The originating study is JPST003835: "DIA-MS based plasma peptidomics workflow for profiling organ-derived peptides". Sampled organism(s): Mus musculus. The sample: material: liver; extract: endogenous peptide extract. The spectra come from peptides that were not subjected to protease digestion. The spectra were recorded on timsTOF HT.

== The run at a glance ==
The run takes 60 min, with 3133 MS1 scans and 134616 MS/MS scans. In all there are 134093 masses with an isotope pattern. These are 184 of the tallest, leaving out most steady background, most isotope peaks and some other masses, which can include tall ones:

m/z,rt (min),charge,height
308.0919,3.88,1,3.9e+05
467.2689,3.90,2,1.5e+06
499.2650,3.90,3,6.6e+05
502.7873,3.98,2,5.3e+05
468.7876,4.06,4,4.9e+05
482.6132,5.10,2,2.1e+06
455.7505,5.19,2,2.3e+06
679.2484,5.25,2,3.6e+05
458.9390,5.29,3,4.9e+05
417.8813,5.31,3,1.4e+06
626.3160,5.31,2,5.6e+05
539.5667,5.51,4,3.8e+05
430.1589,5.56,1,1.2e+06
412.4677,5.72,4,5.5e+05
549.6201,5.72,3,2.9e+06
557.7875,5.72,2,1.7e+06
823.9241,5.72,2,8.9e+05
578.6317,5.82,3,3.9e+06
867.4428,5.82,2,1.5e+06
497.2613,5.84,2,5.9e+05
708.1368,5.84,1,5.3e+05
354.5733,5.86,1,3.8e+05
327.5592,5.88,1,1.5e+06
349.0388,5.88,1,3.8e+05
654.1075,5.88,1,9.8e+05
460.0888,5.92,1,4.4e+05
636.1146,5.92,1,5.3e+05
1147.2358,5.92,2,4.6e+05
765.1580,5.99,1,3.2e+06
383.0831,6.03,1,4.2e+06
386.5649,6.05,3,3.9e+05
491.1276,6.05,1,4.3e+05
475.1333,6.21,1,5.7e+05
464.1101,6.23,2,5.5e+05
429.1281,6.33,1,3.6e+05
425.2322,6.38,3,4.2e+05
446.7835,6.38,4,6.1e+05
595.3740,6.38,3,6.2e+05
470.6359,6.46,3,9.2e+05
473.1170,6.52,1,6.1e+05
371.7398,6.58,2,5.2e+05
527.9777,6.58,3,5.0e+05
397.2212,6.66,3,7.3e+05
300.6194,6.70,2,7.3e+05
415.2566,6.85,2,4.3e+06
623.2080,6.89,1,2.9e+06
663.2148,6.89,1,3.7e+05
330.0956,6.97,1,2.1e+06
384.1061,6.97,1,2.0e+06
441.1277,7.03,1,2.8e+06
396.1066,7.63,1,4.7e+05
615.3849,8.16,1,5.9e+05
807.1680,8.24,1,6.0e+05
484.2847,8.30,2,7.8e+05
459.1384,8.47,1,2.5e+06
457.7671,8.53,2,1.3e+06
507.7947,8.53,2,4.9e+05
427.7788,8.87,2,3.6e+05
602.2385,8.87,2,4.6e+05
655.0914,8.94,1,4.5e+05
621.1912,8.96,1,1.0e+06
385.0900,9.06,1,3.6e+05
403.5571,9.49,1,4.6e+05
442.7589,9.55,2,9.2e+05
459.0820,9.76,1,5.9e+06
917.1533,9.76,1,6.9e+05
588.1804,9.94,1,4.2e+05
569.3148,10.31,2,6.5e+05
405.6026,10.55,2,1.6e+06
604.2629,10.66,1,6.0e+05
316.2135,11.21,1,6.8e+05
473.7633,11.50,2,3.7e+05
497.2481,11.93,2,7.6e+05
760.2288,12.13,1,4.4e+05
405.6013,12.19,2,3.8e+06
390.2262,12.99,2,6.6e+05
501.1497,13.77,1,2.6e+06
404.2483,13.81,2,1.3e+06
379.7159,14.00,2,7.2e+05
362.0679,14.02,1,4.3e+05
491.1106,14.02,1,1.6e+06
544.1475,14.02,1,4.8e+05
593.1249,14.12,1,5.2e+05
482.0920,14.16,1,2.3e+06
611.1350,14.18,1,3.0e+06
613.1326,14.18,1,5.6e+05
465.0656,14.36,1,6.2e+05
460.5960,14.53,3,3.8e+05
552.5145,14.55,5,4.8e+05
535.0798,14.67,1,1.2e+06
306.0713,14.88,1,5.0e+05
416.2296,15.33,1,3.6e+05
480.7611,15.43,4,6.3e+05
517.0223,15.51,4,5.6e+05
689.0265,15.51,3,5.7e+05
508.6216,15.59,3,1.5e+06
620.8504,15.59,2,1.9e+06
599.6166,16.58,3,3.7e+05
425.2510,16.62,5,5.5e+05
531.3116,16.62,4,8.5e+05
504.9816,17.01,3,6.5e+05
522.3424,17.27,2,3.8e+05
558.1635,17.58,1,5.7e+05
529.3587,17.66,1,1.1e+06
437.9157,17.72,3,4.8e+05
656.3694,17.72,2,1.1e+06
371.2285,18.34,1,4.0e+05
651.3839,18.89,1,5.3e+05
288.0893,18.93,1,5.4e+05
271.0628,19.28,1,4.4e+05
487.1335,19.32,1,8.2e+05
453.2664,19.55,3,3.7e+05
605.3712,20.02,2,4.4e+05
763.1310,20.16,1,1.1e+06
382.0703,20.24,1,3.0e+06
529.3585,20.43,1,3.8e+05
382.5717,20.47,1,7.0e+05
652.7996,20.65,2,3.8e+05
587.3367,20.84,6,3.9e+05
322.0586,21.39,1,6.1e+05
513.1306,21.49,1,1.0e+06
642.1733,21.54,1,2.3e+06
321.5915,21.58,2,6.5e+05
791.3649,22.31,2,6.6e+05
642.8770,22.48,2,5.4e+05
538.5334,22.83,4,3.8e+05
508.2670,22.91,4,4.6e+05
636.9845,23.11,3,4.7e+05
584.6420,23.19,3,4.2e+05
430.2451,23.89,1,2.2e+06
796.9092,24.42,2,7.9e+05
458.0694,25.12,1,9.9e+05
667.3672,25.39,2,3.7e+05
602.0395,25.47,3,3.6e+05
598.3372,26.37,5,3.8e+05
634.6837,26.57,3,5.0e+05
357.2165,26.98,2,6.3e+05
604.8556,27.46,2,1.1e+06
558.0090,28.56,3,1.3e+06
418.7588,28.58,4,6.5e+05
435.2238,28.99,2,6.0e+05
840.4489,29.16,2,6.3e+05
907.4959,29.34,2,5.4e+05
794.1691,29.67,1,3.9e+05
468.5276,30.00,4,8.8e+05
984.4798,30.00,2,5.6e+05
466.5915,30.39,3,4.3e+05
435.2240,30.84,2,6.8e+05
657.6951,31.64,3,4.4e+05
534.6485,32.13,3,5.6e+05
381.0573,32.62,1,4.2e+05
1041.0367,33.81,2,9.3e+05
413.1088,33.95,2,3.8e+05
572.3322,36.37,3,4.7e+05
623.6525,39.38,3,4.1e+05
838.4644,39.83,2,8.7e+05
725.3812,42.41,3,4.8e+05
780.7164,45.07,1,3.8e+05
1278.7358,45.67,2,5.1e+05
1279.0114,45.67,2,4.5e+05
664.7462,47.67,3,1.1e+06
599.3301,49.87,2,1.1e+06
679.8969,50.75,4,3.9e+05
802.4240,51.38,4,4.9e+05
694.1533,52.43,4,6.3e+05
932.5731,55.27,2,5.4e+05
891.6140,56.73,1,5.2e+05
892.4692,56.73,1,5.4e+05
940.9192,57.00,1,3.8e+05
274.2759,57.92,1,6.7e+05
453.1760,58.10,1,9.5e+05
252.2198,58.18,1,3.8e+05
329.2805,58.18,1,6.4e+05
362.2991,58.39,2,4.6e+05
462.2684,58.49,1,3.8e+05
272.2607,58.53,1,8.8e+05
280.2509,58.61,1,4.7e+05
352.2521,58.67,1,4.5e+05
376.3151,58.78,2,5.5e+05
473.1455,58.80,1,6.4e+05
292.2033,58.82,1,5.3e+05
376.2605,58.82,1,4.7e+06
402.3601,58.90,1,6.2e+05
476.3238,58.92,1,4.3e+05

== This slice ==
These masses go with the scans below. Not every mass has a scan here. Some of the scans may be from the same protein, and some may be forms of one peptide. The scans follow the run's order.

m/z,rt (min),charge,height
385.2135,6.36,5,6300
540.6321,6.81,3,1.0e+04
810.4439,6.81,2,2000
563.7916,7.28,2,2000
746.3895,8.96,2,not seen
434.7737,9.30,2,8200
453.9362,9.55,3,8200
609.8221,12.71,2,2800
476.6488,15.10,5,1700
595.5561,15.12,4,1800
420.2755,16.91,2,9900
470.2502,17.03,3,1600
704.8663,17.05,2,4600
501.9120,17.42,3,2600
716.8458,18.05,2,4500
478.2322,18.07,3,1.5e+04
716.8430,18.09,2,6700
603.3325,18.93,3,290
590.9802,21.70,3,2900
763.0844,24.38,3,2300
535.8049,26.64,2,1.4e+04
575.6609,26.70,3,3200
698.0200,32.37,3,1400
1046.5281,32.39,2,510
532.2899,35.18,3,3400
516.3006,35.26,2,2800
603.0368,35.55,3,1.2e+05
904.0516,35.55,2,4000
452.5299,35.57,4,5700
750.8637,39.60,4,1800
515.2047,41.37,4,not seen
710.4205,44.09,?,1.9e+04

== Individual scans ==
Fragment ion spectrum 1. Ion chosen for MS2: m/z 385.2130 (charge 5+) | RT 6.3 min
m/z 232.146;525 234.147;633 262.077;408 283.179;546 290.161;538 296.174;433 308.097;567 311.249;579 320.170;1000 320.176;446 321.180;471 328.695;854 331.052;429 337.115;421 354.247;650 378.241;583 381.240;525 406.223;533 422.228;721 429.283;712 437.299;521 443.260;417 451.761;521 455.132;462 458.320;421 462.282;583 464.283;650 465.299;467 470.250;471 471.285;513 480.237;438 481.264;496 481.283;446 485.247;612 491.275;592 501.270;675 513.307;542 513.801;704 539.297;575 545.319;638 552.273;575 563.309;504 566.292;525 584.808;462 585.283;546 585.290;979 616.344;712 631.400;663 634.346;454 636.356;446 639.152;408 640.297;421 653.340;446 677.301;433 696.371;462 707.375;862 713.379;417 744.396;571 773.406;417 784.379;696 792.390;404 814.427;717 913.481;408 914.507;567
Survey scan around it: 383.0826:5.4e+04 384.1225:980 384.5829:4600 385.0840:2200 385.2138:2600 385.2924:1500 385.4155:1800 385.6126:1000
Rank 1: KHAVSEGTKAVTKYTSSK (prob. 0.90)
Peak identities: 234.147 (y2), 320.170 (b3-NH3), 321.180 (y3), 422.228 (y4), 481.264 (prec 4+), 585.290 (y5), 713.379 (y6), 792.390 (b8-H2O), 814.427 (y7), 913.481 (y8)

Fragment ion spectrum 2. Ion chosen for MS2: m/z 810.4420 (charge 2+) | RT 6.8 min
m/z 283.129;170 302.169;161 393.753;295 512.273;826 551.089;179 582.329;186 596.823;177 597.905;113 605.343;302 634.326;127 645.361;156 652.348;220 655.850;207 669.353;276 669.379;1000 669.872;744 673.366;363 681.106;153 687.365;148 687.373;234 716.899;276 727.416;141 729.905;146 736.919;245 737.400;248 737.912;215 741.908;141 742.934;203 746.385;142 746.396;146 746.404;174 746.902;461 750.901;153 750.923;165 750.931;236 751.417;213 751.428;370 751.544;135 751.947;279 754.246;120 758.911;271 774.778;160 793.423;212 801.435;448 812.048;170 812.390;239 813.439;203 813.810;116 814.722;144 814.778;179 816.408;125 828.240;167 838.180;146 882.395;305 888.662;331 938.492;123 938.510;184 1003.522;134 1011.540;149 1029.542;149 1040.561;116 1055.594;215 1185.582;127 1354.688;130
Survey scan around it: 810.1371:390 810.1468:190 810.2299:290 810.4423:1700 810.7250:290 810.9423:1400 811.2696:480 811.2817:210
Rank 1: KHAVSEGTKAVTKYT (prob. 0.95)
Peak identities: 283.129 (y2), 512.273 (y4), 596.823 (b12-NH3 2+), 605.343 (b12 2+), 634.326 (b6-H2O), 652.348 (b6), 669.353 (y13-NH3 2+), 669.379 (b13 2+), 737.400 (y14-H2O 2+), 741.908 (b14-H2O 2+), 746.396 (y14 2+), 750.923 (b14 2+), 801.435 (prec-H2O 2+), 938.510 (b9)

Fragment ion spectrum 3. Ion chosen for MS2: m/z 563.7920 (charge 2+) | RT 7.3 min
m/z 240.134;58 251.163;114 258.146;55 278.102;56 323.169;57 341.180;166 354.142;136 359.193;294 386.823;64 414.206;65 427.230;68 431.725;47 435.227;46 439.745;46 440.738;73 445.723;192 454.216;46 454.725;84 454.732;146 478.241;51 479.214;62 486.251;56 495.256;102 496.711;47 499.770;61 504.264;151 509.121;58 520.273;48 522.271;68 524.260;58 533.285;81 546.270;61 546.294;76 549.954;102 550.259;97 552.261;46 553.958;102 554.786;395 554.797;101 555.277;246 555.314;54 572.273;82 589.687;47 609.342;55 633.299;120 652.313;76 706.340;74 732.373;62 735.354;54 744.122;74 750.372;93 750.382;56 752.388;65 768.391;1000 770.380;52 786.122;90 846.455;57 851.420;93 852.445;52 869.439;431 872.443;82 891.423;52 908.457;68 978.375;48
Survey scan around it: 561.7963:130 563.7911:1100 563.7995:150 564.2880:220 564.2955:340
Rank 1: EKTPVSEHVT (prob. 0.99)
Peak identities: 240.134 (b2-H2O), 258.146 (b2), 341.180 (b3-H2O), 354.142 (internal-SEH), 359.193 (b3), 435.227 (y8 2+), 445.723 (b8-H2O 2+), 454.725 (b8 2+), 495.256 (b9-H2O 2+), 504.264 (b9 2+), 554.786 (prec-H2O 2+), 555.277 (prec-NH3 2+), 555.314 (b5), 572.273 (y5), 750.382 (y7-H2O), 768.391 (y7), 851.420 (y8-H2O), 869.439 (y8), 891.423 (b8-NH3), 908.457 (b8)

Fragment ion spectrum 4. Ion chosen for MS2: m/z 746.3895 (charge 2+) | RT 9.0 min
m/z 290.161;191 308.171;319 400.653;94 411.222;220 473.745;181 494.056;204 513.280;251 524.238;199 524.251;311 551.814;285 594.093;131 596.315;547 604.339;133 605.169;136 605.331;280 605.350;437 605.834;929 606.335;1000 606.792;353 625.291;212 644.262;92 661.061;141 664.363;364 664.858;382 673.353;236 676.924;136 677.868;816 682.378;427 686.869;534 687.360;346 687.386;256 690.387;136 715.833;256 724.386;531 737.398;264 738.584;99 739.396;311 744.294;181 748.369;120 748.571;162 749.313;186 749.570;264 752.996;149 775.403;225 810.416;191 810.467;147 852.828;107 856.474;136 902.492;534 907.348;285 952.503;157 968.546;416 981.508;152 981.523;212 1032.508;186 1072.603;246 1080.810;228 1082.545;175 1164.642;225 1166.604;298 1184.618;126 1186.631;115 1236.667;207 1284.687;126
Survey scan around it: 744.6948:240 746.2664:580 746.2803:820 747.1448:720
Relative to scan 2, this peptide measures about 128.11 Da lighter. Moved by the same mass, divided by the ion's charge: scan 2's b6 to 524.251 (b5 here), b9 to 810.416 (b8 here), b13 2+ to 605.331 (b12 2+ here), b14 2+ to 686.869 (b13 2+ here).
Rank 1: HAVSEGTKAVTKYT (prob. 0.90)
Peak identities: 290.161 (b3-H2O), 308.171 (b3), 411.222 (y3), 524.251 (b5), 605.331 (b12 2+), 664.363 (y6-H2O), 677.868 (y13 2+), 682.378 (y6), 686.869 (b13 2+), 737.398 (prec-H2O 2+), 810.416 (b8), 810.467 (y7), 968.546 (y9), 1166.604 (y11-H2O), 1184.618 (y11)

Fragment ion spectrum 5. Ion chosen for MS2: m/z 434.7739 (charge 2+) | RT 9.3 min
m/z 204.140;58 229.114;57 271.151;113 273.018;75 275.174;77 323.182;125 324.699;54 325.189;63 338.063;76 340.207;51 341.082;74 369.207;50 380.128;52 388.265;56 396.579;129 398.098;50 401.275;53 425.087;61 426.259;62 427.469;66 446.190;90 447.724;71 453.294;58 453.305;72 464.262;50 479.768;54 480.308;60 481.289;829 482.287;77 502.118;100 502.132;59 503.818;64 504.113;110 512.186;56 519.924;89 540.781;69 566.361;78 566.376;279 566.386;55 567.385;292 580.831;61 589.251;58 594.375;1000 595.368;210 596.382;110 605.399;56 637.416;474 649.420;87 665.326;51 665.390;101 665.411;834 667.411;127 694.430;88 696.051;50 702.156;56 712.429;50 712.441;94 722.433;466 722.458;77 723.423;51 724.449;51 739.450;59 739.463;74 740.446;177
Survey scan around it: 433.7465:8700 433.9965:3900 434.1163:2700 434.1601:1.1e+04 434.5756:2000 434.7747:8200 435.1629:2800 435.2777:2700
Rank 1: RNPLIAGK (prob. 0.99)
Peak identities: 271.151 (b2), 275.174 (y3), 324.699 (b6-NH3 2+), 325.189 (internal-NPL), 340.207 (a3), 426.259 (prec-NH3 2+), 453.294 (a4), 464.262 (b4-NH3), 481.289 (b4), 566.376 (a5), 594.375 (b5), 637.416 (a6), 665.411 (b6), 712.441 (y7), 722.433 (b7)

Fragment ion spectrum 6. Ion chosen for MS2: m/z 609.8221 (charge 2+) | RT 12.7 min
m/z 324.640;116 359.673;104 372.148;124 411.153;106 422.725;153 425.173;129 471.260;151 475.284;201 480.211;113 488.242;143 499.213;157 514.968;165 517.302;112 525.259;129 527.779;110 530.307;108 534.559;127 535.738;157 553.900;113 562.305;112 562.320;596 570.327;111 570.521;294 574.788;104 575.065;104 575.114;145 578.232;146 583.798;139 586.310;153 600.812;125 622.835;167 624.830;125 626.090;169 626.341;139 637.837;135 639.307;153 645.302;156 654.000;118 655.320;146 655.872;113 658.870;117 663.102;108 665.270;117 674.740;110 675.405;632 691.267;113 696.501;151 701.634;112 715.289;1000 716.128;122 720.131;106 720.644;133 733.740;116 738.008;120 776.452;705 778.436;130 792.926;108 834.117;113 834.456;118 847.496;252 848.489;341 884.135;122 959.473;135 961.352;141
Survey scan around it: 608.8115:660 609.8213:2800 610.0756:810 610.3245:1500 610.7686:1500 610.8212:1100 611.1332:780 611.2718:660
Rank 1: ENQATISSKLQ (prob. 0.99)
Peak identities: 372.148 (b3), 425.173 (b4-H2O), 475.284 (y4), 527.779 (b10-H2O 2+), 562.320 (y5), 600.812 (prec-H2O 2+), 639.307 (b6-H2O), 675.405 (y6), 776.452 (y7), 847.496 (y8), 959.473 (b9)

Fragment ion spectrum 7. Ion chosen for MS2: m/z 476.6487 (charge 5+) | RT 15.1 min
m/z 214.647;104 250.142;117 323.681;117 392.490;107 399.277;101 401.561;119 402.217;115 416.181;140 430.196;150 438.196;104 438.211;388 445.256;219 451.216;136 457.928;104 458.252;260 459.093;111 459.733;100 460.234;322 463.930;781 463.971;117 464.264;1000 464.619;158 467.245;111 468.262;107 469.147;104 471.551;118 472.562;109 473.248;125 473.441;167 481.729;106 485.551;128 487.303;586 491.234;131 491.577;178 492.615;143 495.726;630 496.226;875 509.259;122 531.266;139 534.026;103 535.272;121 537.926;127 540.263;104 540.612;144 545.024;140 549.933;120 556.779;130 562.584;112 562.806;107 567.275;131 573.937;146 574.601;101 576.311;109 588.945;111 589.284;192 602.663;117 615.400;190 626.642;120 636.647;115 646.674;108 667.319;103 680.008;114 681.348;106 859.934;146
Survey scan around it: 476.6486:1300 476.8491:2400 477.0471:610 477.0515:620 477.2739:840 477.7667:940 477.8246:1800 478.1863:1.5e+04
Rank 1: RFQGRDDDARRDFEKAARLG (prob. 0.90)
Peak identities: 438.211 (b7 2+), 463.930 (y12 3+), 464.264 (y12 3+ 13C), 473.248 (prec-NH3 5+), 487.303 (y5), 495.726 (b8 2+), 540.612 (y14 3+), 588.945 (b14 3+), 589.284 (b14 3+ 13C), 615.400 (y6)

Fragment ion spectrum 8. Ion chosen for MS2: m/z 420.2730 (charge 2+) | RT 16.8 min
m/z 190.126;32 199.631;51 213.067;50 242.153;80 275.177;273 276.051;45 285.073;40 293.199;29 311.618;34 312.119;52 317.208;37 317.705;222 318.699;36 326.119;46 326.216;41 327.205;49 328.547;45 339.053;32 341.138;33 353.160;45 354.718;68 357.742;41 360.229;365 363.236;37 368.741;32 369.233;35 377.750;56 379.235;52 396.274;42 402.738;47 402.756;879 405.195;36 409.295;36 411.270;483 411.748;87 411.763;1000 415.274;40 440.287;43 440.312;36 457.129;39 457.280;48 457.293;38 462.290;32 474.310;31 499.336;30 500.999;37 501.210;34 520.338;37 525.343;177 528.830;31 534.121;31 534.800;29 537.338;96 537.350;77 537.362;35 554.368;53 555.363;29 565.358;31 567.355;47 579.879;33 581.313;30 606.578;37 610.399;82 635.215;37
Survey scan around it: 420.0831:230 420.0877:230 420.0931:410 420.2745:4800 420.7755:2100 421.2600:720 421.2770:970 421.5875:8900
Rank 1: no confident match

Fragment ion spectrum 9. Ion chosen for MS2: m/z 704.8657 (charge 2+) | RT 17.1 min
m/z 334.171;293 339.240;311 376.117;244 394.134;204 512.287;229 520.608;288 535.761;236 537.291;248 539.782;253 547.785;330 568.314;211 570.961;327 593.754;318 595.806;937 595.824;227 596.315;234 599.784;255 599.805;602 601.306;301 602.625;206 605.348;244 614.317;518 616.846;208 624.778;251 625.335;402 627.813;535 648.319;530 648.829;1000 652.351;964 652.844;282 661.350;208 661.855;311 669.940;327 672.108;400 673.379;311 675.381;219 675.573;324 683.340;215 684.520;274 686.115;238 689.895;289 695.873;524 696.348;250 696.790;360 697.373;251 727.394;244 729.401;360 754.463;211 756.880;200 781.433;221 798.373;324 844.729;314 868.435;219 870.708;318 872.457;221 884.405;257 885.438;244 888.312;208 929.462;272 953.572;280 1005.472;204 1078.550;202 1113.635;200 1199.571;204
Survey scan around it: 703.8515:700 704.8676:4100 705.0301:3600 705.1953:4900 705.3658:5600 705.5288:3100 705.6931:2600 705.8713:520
Rank 1: LPKSVSDYDGKLS (prob. 0.90)
Peak identities: 339.240 (b3), 535.761 (y10 2+), 595.806 (b11 2+), 599.805 (y11 2+), 614.317 (internal-PKSVSD), 648.319 (y12 2+), 652.351 (b12 2+), 695.873 (prec-H2O 2+), 696.348 (prec-NH3 2+), 727.394 (b7), 872.457 (b8-H2O), 884.405 (y8), 1005.472 (b9)

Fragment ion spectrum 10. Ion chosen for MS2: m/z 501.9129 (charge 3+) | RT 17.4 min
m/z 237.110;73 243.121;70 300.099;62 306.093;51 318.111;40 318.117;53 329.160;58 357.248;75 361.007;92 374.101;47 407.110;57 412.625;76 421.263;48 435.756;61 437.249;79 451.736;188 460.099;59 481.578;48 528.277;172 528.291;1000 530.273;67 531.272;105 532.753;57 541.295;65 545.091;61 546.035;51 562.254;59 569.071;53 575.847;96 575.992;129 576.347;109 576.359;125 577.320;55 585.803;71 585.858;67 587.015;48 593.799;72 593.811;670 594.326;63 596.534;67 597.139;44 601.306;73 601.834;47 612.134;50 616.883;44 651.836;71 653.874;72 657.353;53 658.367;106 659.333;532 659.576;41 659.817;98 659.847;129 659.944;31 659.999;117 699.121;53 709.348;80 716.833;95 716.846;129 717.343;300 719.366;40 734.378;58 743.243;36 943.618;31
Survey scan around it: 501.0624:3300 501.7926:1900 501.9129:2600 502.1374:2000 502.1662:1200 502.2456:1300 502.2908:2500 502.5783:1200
Rank 1: ADMMGQLRAPSNGR (prob. 0.99)
Peak identities: 300.099 (b3-H2O), 318.111 (b3), 329.160 (y3-NH3), 435.756 (y8 2+), 528.291 (y10 2+), 530.273 (y5), 593.811 (y11 2+), 601.306 (y6), 659.333 (y12 2+), 716.846 (y13 2+)

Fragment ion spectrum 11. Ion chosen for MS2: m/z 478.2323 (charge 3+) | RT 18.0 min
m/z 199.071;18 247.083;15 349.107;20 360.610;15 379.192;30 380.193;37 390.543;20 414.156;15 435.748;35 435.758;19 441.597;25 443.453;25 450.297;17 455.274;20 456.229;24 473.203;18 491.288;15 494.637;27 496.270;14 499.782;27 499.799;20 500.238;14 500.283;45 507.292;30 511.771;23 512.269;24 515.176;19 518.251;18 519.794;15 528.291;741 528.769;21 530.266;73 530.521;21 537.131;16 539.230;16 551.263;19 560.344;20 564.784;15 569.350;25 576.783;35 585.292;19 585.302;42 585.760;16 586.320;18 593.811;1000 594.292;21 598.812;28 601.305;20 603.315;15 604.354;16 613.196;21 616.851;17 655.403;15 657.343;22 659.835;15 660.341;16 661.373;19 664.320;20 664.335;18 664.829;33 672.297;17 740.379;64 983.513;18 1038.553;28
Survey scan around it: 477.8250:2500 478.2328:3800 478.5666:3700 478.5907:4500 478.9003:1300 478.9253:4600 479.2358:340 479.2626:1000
Against scan 10, the neutral mass is about 71.04 Da lighter. Recurring here: scan 10's y5, y6, y8 2+, y10 2+ and y11 2+.
Rank 1: DMMGQLRAPSNGR (prob. 0.99)
Peak identities: 435.748 (y8 2+), 455.274 (internal-GQLR), 499.782 (y9 2+), 528.291 (y10 2+), 530.266 (y5), 585.292 (y11-NH3 2+), 593.811 (y11 2+), 601.305 (y6), 740.379 (y7-NH3), 1038.553 (y10-NH3)

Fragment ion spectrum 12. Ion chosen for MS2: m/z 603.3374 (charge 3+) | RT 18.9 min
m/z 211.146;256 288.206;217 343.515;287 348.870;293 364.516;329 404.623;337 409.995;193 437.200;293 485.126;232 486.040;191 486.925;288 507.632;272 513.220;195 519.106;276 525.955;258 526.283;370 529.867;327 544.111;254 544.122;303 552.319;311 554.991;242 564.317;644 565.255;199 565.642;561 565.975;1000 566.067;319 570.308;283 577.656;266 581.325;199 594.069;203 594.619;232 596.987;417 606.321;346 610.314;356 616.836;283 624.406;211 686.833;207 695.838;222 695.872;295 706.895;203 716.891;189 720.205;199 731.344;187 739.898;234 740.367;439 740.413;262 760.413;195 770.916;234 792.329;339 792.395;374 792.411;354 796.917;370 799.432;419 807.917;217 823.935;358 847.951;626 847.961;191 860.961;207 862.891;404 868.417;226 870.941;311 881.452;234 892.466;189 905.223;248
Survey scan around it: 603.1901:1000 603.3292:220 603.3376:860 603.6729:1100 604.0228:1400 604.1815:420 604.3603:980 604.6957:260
Rank 1: LPGELAKHAVSEGTKAVT (prob. 0.90)
Peak identities: 211.146 (b2), 552.319 (b11 2+), 565.642 (y17 3+), 565.975 (y17 3+ 13C), 581.325 (b6), 616.836 (b12 2+), 695.872 (b14 2+), 770.916 (y15 2+), 792.411 (y8), 799.432 (y16 2+), 847.961 (y17 2+)

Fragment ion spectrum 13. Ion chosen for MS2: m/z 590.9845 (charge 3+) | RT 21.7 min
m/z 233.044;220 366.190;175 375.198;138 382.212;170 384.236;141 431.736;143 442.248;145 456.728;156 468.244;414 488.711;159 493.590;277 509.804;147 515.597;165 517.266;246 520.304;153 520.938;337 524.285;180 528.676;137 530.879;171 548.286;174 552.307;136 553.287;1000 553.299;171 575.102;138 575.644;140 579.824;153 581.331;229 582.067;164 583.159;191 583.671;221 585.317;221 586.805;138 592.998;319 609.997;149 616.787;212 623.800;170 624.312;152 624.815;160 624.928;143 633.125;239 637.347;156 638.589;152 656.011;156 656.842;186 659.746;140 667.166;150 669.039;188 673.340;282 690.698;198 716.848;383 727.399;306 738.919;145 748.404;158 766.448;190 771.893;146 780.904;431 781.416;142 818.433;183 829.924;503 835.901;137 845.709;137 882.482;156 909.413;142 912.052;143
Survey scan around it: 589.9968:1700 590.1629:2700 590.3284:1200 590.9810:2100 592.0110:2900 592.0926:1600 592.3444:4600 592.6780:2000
Rank 1: LPKSVSDYDGKLSSFK (prob. 0.99)
Peak identities: 468.244 (y4), 520.938 (y14 3+), 553.287 (y15 3+), 581.331 (y5), 586.805 (b11-H2O 2+), 623.800 (y11 2+), 673.340 (y12 2+), 716.848 (y13 2+), 727.399 (b7), 766.448 (y7), 771.893 (y14-H2O 2+), 780.904 (y14 2+)

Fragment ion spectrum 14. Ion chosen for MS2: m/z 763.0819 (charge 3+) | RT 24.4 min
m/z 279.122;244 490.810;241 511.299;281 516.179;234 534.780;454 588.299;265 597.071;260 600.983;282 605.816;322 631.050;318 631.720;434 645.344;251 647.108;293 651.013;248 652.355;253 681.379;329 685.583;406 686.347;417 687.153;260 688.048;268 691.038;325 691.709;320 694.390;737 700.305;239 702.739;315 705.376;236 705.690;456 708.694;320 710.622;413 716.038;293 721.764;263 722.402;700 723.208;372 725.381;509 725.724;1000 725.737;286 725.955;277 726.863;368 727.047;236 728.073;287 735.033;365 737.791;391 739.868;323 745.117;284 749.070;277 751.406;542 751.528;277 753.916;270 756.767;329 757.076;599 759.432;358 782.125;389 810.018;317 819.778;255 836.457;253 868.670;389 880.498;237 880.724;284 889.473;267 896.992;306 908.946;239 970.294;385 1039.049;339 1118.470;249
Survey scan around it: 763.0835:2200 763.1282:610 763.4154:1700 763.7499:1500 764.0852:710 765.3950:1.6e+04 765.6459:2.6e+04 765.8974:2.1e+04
Rank 1: LPGELAKHAVSEGTKAVTKYTS (prob. 0.60)
Peak identities: 645.344 (b13 2+), 725.381 (y21 3+), 751.406 (y7-H2O), 757.076 (prec-H2O 3+), 836.457 (b17-NH3 2+), 889.473 (y17 2+), 1039.049 (y20 2+)

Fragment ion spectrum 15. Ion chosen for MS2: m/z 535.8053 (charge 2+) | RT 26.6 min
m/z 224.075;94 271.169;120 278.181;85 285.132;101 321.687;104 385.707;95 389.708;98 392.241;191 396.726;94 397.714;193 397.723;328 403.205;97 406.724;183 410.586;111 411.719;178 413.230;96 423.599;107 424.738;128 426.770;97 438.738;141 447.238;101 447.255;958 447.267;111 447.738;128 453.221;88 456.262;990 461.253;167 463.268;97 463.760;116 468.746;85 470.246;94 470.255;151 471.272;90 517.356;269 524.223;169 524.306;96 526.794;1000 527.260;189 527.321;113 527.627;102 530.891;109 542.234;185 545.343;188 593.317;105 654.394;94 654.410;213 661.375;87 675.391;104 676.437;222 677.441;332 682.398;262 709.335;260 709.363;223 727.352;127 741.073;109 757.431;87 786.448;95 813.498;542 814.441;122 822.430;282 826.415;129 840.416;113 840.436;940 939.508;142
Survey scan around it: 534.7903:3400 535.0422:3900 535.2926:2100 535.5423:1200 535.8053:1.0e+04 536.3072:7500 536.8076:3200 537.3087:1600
Rank 1: EQHFKGLVL (prob. 0.99)
Peak identities: 411.719 (b7-H2O 2+), 413.230 (internal-HFK), 461.253 (b8-H2O 2+), 470.255 (b8 2+), 524.223 (b4-H2O), 526.794 (prec-H2O 2+), 542.234 (b4), 676.437 (y6), 709.335 (b6-H2O), 727.352 (b6), 813.498 (y7), 822.430 (b7-H2O), 840.436 (b7), 939.508 (b8)

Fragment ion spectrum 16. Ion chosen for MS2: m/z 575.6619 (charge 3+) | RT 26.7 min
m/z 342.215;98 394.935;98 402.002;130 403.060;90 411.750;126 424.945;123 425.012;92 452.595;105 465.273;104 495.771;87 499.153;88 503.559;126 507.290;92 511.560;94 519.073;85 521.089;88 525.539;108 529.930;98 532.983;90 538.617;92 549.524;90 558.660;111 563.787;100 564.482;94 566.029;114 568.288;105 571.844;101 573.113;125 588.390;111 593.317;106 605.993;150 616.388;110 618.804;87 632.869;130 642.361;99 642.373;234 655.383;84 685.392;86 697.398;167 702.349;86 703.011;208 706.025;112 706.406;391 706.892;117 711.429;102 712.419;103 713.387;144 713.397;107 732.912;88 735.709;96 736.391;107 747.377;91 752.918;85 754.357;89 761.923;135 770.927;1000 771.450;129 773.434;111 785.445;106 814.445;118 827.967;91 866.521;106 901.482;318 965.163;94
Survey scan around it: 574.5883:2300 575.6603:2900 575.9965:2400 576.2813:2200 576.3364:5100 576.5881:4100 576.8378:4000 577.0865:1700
Rank 1: ALEQRILSTAQRPLE (prob. 0.99)
Peak identities: 642.361 (y5), 642.373 (y11 2+), 697.398 (y12-H2O 2+), 706.406 (y12 2+), 713.397 (y6), 732.912 (b13 2+), 761.923 (y13-H2O 2+), 770.927 (y13 2+), 814.445 (y7), 901.482 (y8)

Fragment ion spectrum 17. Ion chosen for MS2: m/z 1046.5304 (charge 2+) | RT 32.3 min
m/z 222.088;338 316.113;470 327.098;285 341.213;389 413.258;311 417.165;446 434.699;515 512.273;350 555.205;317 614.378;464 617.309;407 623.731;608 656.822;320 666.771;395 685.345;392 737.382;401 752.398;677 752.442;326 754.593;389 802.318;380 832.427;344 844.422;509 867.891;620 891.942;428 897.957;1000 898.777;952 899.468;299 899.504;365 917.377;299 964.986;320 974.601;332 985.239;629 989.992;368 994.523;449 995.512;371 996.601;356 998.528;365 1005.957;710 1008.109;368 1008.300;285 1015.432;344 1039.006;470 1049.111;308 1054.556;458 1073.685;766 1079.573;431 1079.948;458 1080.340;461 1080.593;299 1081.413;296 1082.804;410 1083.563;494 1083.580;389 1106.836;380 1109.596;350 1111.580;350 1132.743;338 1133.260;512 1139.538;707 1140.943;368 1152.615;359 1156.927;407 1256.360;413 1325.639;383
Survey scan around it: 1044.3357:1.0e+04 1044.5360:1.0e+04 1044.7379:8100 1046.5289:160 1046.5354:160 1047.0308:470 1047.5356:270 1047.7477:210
Rank 1: DALEEEDNVLVLKKSNFE (prob. 0.90)
Peak identities: 752.398 (y6), 802.318 (b7), 832.427 (y14 2+), 899.468 (b16 2+), 1015.432 (b9)

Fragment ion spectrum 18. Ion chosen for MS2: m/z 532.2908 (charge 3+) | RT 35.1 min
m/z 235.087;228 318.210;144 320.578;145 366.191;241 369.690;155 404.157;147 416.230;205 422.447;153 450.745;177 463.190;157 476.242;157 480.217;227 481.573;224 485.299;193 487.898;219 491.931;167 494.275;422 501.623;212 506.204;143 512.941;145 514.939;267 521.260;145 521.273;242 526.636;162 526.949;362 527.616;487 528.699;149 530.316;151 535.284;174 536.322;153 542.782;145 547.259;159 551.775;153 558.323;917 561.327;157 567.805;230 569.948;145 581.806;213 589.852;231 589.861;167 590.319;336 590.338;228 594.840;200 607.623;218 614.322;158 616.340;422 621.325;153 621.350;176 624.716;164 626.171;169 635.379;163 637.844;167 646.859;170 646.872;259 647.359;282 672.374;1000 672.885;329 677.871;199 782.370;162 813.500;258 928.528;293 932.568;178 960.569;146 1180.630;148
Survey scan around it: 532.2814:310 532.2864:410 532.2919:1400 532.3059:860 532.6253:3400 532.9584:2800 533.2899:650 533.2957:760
Rank 1: NHLDYRPVALLFH (prob. 0.90)
Peak identities: 235.087 (b2-NH3), 416.230 (y3), 463.190 (b4-NH3), 480.217 (b4), 494.275 (y12 3+), 558.323 (y9 2+), 581.806 (b10-NH3 2+), 590.319 (b10 2+), 637.844 (b11-H2O 2+), 646.859 (b11 2+), 672.374 (y11 2+), 782.370 (b6-NH3)

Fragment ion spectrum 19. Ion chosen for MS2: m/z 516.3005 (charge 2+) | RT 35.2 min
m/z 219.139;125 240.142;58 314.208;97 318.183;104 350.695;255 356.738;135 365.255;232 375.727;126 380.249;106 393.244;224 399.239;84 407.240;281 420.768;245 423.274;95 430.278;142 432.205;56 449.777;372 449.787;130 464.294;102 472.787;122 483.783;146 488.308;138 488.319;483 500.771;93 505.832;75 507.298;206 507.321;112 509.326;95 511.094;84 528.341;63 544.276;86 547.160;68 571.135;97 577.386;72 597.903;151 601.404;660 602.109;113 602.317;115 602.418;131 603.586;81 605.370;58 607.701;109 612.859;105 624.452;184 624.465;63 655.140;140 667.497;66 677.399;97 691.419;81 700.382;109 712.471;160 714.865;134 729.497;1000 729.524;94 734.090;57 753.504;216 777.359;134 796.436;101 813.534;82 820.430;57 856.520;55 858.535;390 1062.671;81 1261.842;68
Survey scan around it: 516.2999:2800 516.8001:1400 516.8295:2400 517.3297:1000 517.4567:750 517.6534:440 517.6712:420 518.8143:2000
Rank 1: [+42.0106]-MEKLRLLS (prob. 0.99)
Peak identities: 314.208 (y3-H2O), 350.695 (b5 2+), 356.738 (y6-NH3 2+), 365.255 (y6 2+), 407.240 (b6 2+), 420.768 (y7-H2O 2+), 488.319 (y4), 507.298 (prec-H2O 2+), 544.276 (b4), 601.404 (y5), 700.382 (b5), 712.471 (y6-NH3), 729.497 (y6), 796.436 (b6-NH3), 858.535 (y7)

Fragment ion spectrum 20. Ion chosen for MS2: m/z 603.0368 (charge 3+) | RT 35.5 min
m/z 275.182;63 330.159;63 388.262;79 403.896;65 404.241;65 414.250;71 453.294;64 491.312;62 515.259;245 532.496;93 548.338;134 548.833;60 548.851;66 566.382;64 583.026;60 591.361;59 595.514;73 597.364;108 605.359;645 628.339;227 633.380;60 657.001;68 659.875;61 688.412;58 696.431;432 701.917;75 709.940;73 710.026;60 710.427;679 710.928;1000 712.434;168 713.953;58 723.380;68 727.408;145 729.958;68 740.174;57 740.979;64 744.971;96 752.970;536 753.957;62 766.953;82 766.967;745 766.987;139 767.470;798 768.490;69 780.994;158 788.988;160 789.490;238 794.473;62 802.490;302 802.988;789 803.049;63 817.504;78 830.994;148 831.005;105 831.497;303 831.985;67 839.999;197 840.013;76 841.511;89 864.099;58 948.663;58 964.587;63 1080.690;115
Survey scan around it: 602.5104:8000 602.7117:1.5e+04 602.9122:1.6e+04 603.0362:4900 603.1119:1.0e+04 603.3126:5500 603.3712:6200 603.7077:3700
Rank 1: RGDSVIVVLRNPLIAGK (prob. 0.99)
Peak identities: 388.262 (y4), 491.312 (y9 2+), 515.259 (b5), 548.338 (b10 2+), 597.364 (prec-NH3 3+), 605.359 (b11 2+), 628.339 (b6), 701.917 (b13-NH3 2+), 710.427 (b13 2+), 710.928 (b13 2+ 13C), 712.434 (y7), 727.408 (b7), 766.967 (b14 2+), 767.470 (b14 2+ 13C), 788.988 (y15-NH3 2+), 789.490 (y15-NH3 2+ 13C), 802.490 (b15 2+), 830.994 (b16 2+), 964.587 (y9-NH3), 1080.690 (y10)

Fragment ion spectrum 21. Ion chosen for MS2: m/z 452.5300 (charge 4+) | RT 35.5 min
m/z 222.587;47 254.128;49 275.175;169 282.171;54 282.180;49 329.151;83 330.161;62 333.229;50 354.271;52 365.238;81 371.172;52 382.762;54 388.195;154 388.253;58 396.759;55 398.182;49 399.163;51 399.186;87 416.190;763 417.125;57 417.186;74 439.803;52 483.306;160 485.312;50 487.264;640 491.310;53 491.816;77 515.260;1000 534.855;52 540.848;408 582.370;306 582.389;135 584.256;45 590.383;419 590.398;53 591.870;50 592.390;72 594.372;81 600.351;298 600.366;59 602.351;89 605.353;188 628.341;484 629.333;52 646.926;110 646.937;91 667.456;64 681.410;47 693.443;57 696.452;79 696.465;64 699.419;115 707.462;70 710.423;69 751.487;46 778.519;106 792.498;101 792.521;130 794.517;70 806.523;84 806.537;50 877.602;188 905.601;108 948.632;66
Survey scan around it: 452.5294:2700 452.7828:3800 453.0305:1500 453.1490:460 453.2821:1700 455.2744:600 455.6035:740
Same neutral mass as scan 20, in a different charge state and at about the same time. Recurring here: that scan's b5, b6, b11 2+, b13 2+, y4 and y9 2+.
Rank 1: RGDSVIVVLRNPLIAGK (prob. 0.99)
Peak identities: 275.175 (y3), 329.151 (b3), 388.195 (a4), 388.253 (y4), 398.182 (b4-H2O), 399.163 (b4-NH3), 416.190 (b4), 483.306 (internal-VLRN), 487.264 (a5), 491.310 (y9 2+), 515.260 (b5), 540.848 (y10 2+), 590.383 (y11 2+), 605.353 (b11 2+), 628.341 (b6), 646.926 (y12 2+), 696.452 (y13 2+), 710.423 (b13 2+)

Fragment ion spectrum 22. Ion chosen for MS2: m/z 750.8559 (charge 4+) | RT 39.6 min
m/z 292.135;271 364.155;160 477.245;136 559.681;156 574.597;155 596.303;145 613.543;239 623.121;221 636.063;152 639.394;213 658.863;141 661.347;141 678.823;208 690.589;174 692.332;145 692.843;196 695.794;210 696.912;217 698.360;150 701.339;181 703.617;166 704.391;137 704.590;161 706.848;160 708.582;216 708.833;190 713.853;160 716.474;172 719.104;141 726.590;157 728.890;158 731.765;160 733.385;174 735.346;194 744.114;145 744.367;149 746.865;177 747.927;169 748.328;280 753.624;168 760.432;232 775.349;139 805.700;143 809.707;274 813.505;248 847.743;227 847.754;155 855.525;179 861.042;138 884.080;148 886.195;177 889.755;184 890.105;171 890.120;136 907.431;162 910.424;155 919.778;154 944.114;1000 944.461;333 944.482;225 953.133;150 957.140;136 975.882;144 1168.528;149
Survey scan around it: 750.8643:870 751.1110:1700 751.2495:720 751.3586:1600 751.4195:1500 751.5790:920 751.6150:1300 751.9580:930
Rank 1: unassigned

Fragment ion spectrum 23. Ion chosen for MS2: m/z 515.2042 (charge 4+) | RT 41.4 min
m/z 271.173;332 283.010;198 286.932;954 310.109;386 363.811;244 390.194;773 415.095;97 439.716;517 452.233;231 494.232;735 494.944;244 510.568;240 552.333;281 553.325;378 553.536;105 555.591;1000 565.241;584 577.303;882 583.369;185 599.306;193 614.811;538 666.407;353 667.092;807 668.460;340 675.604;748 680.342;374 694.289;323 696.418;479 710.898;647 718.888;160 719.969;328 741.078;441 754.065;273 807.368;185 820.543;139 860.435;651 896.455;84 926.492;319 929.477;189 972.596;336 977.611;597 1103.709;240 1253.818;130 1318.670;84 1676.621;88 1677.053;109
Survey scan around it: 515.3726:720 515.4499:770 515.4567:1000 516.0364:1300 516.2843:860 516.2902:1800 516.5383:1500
Rank 1: unknown

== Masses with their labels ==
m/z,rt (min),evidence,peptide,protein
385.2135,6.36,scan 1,KHAVSEGTKAVTKYTSSK,H2bc4 (or a close relative)
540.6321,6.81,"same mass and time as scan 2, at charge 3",KHAVSEGTKAVTKYT,H2bc4 (or a close relative)
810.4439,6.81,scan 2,KHAVSEGTKAVTKYT,H2bc4 (or a close relative)
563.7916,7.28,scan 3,EKTPVSEHVT,Alb
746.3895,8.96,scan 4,HAVSEGTKAVTKYT,H2bc4 (or a close relative)
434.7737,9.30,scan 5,RNPLIAGK,Snrpd2
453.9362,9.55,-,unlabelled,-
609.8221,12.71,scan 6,ENQATISSKLQ,Alb
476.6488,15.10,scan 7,RFQGRDDDARRDFEKAARLG,Ttc36
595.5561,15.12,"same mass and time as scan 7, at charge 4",RFQGRDDDARRDFEKAARLG,Ttc36
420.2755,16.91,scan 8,unlabelled,-
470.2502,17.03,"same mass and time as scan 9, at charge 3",LPKSVSDYDGKLS,P4hb
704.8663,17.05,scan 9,LPKSVSDYDGKLS,P4hb
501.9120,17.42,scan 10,ADMMGQLRAPSNGR,Ttc36
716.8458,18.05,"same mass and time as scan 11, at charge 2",DMMGQLRAPSNGR,Ttc36
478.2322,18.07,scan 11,DMMGQLRAPSNGR,Ttc36
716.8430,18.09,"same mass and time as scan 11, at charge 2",DMMGQLRAPSNGR,Ttc36
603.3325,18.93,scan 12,LPGELAKHAVSEGTKAVT,H2bc4 (or a close relative)
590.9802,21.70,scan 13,LPKSVSDYDGKLSSFK,P4hb
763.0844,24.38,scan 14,LPGELAKHAVSEGTKAVTKYTS (uncertain),"H2bc4 (or a close relative), if the peptide is right"
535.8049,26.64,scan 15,EQHFKGLVL,Alb
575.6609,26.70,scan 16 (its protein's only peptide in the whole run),ALEQRILSTAQRPLE,Xylb (rests on one peptide)
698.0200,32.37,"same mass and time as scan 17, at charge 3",DALEEEDNVLVLKKSNFE,P4hb
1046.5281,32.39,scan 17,DALEEEDNVLVLKKSNFE,P4hb
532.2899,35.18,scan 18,NHLDYRPVALLFH,Pten
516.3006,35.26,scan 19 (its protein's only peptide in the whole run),[+42.0106]-MEKLRLLS,Pex16 (rests on one peptide)
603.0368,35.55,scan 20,RGDSVIVVLRNPLIAGK,Snrpd2
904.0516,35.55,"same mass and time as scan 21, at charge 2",RGDSVIVVLRNPLIAGK,Snrpd2
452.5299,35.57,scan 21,RGDSVIVVLRNPLIAGK,Snrpd2
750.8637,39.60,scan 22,unlabelled,-
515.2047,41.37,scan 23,unlabelled,-
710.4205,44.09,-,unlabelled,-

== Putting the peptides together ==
- Scans 1, 2, 4 and 12: 4 peptides of Histone H2B type 1-C/E/G (H2bc4, Q6ZWY9). These scans cover residues 103-126 of its 126 residues. Each could also come from a close relative. Scan 14 may belong here too.
- Scans 3, 6 and 15: 3 peptides of Albumin (Alb, P07724). These scans cover residues 40-48, 290-300 and 489-498 of its 608 residues.
- Scans 5, 20 and 21: 2 peptides of Small nuclear ribonucleoprotein Sm D2 (Snrpd2, P62317). These scans cover residues 102-118 of its 118 residues.
- Scans 7, 10 and 11: 3 peptides of Tetratricopeptide repeat protein 36 (Ttc36, Q8VBW8). These scans cover residues 131-150 and 173-186 of its 186 residues.
- Scans 9, 13 and 17: 3 peptides of Protein disulfide-isomerase (P4hb, P09103). These scans cover residues 20-37 and 263-278 of its 509 residues.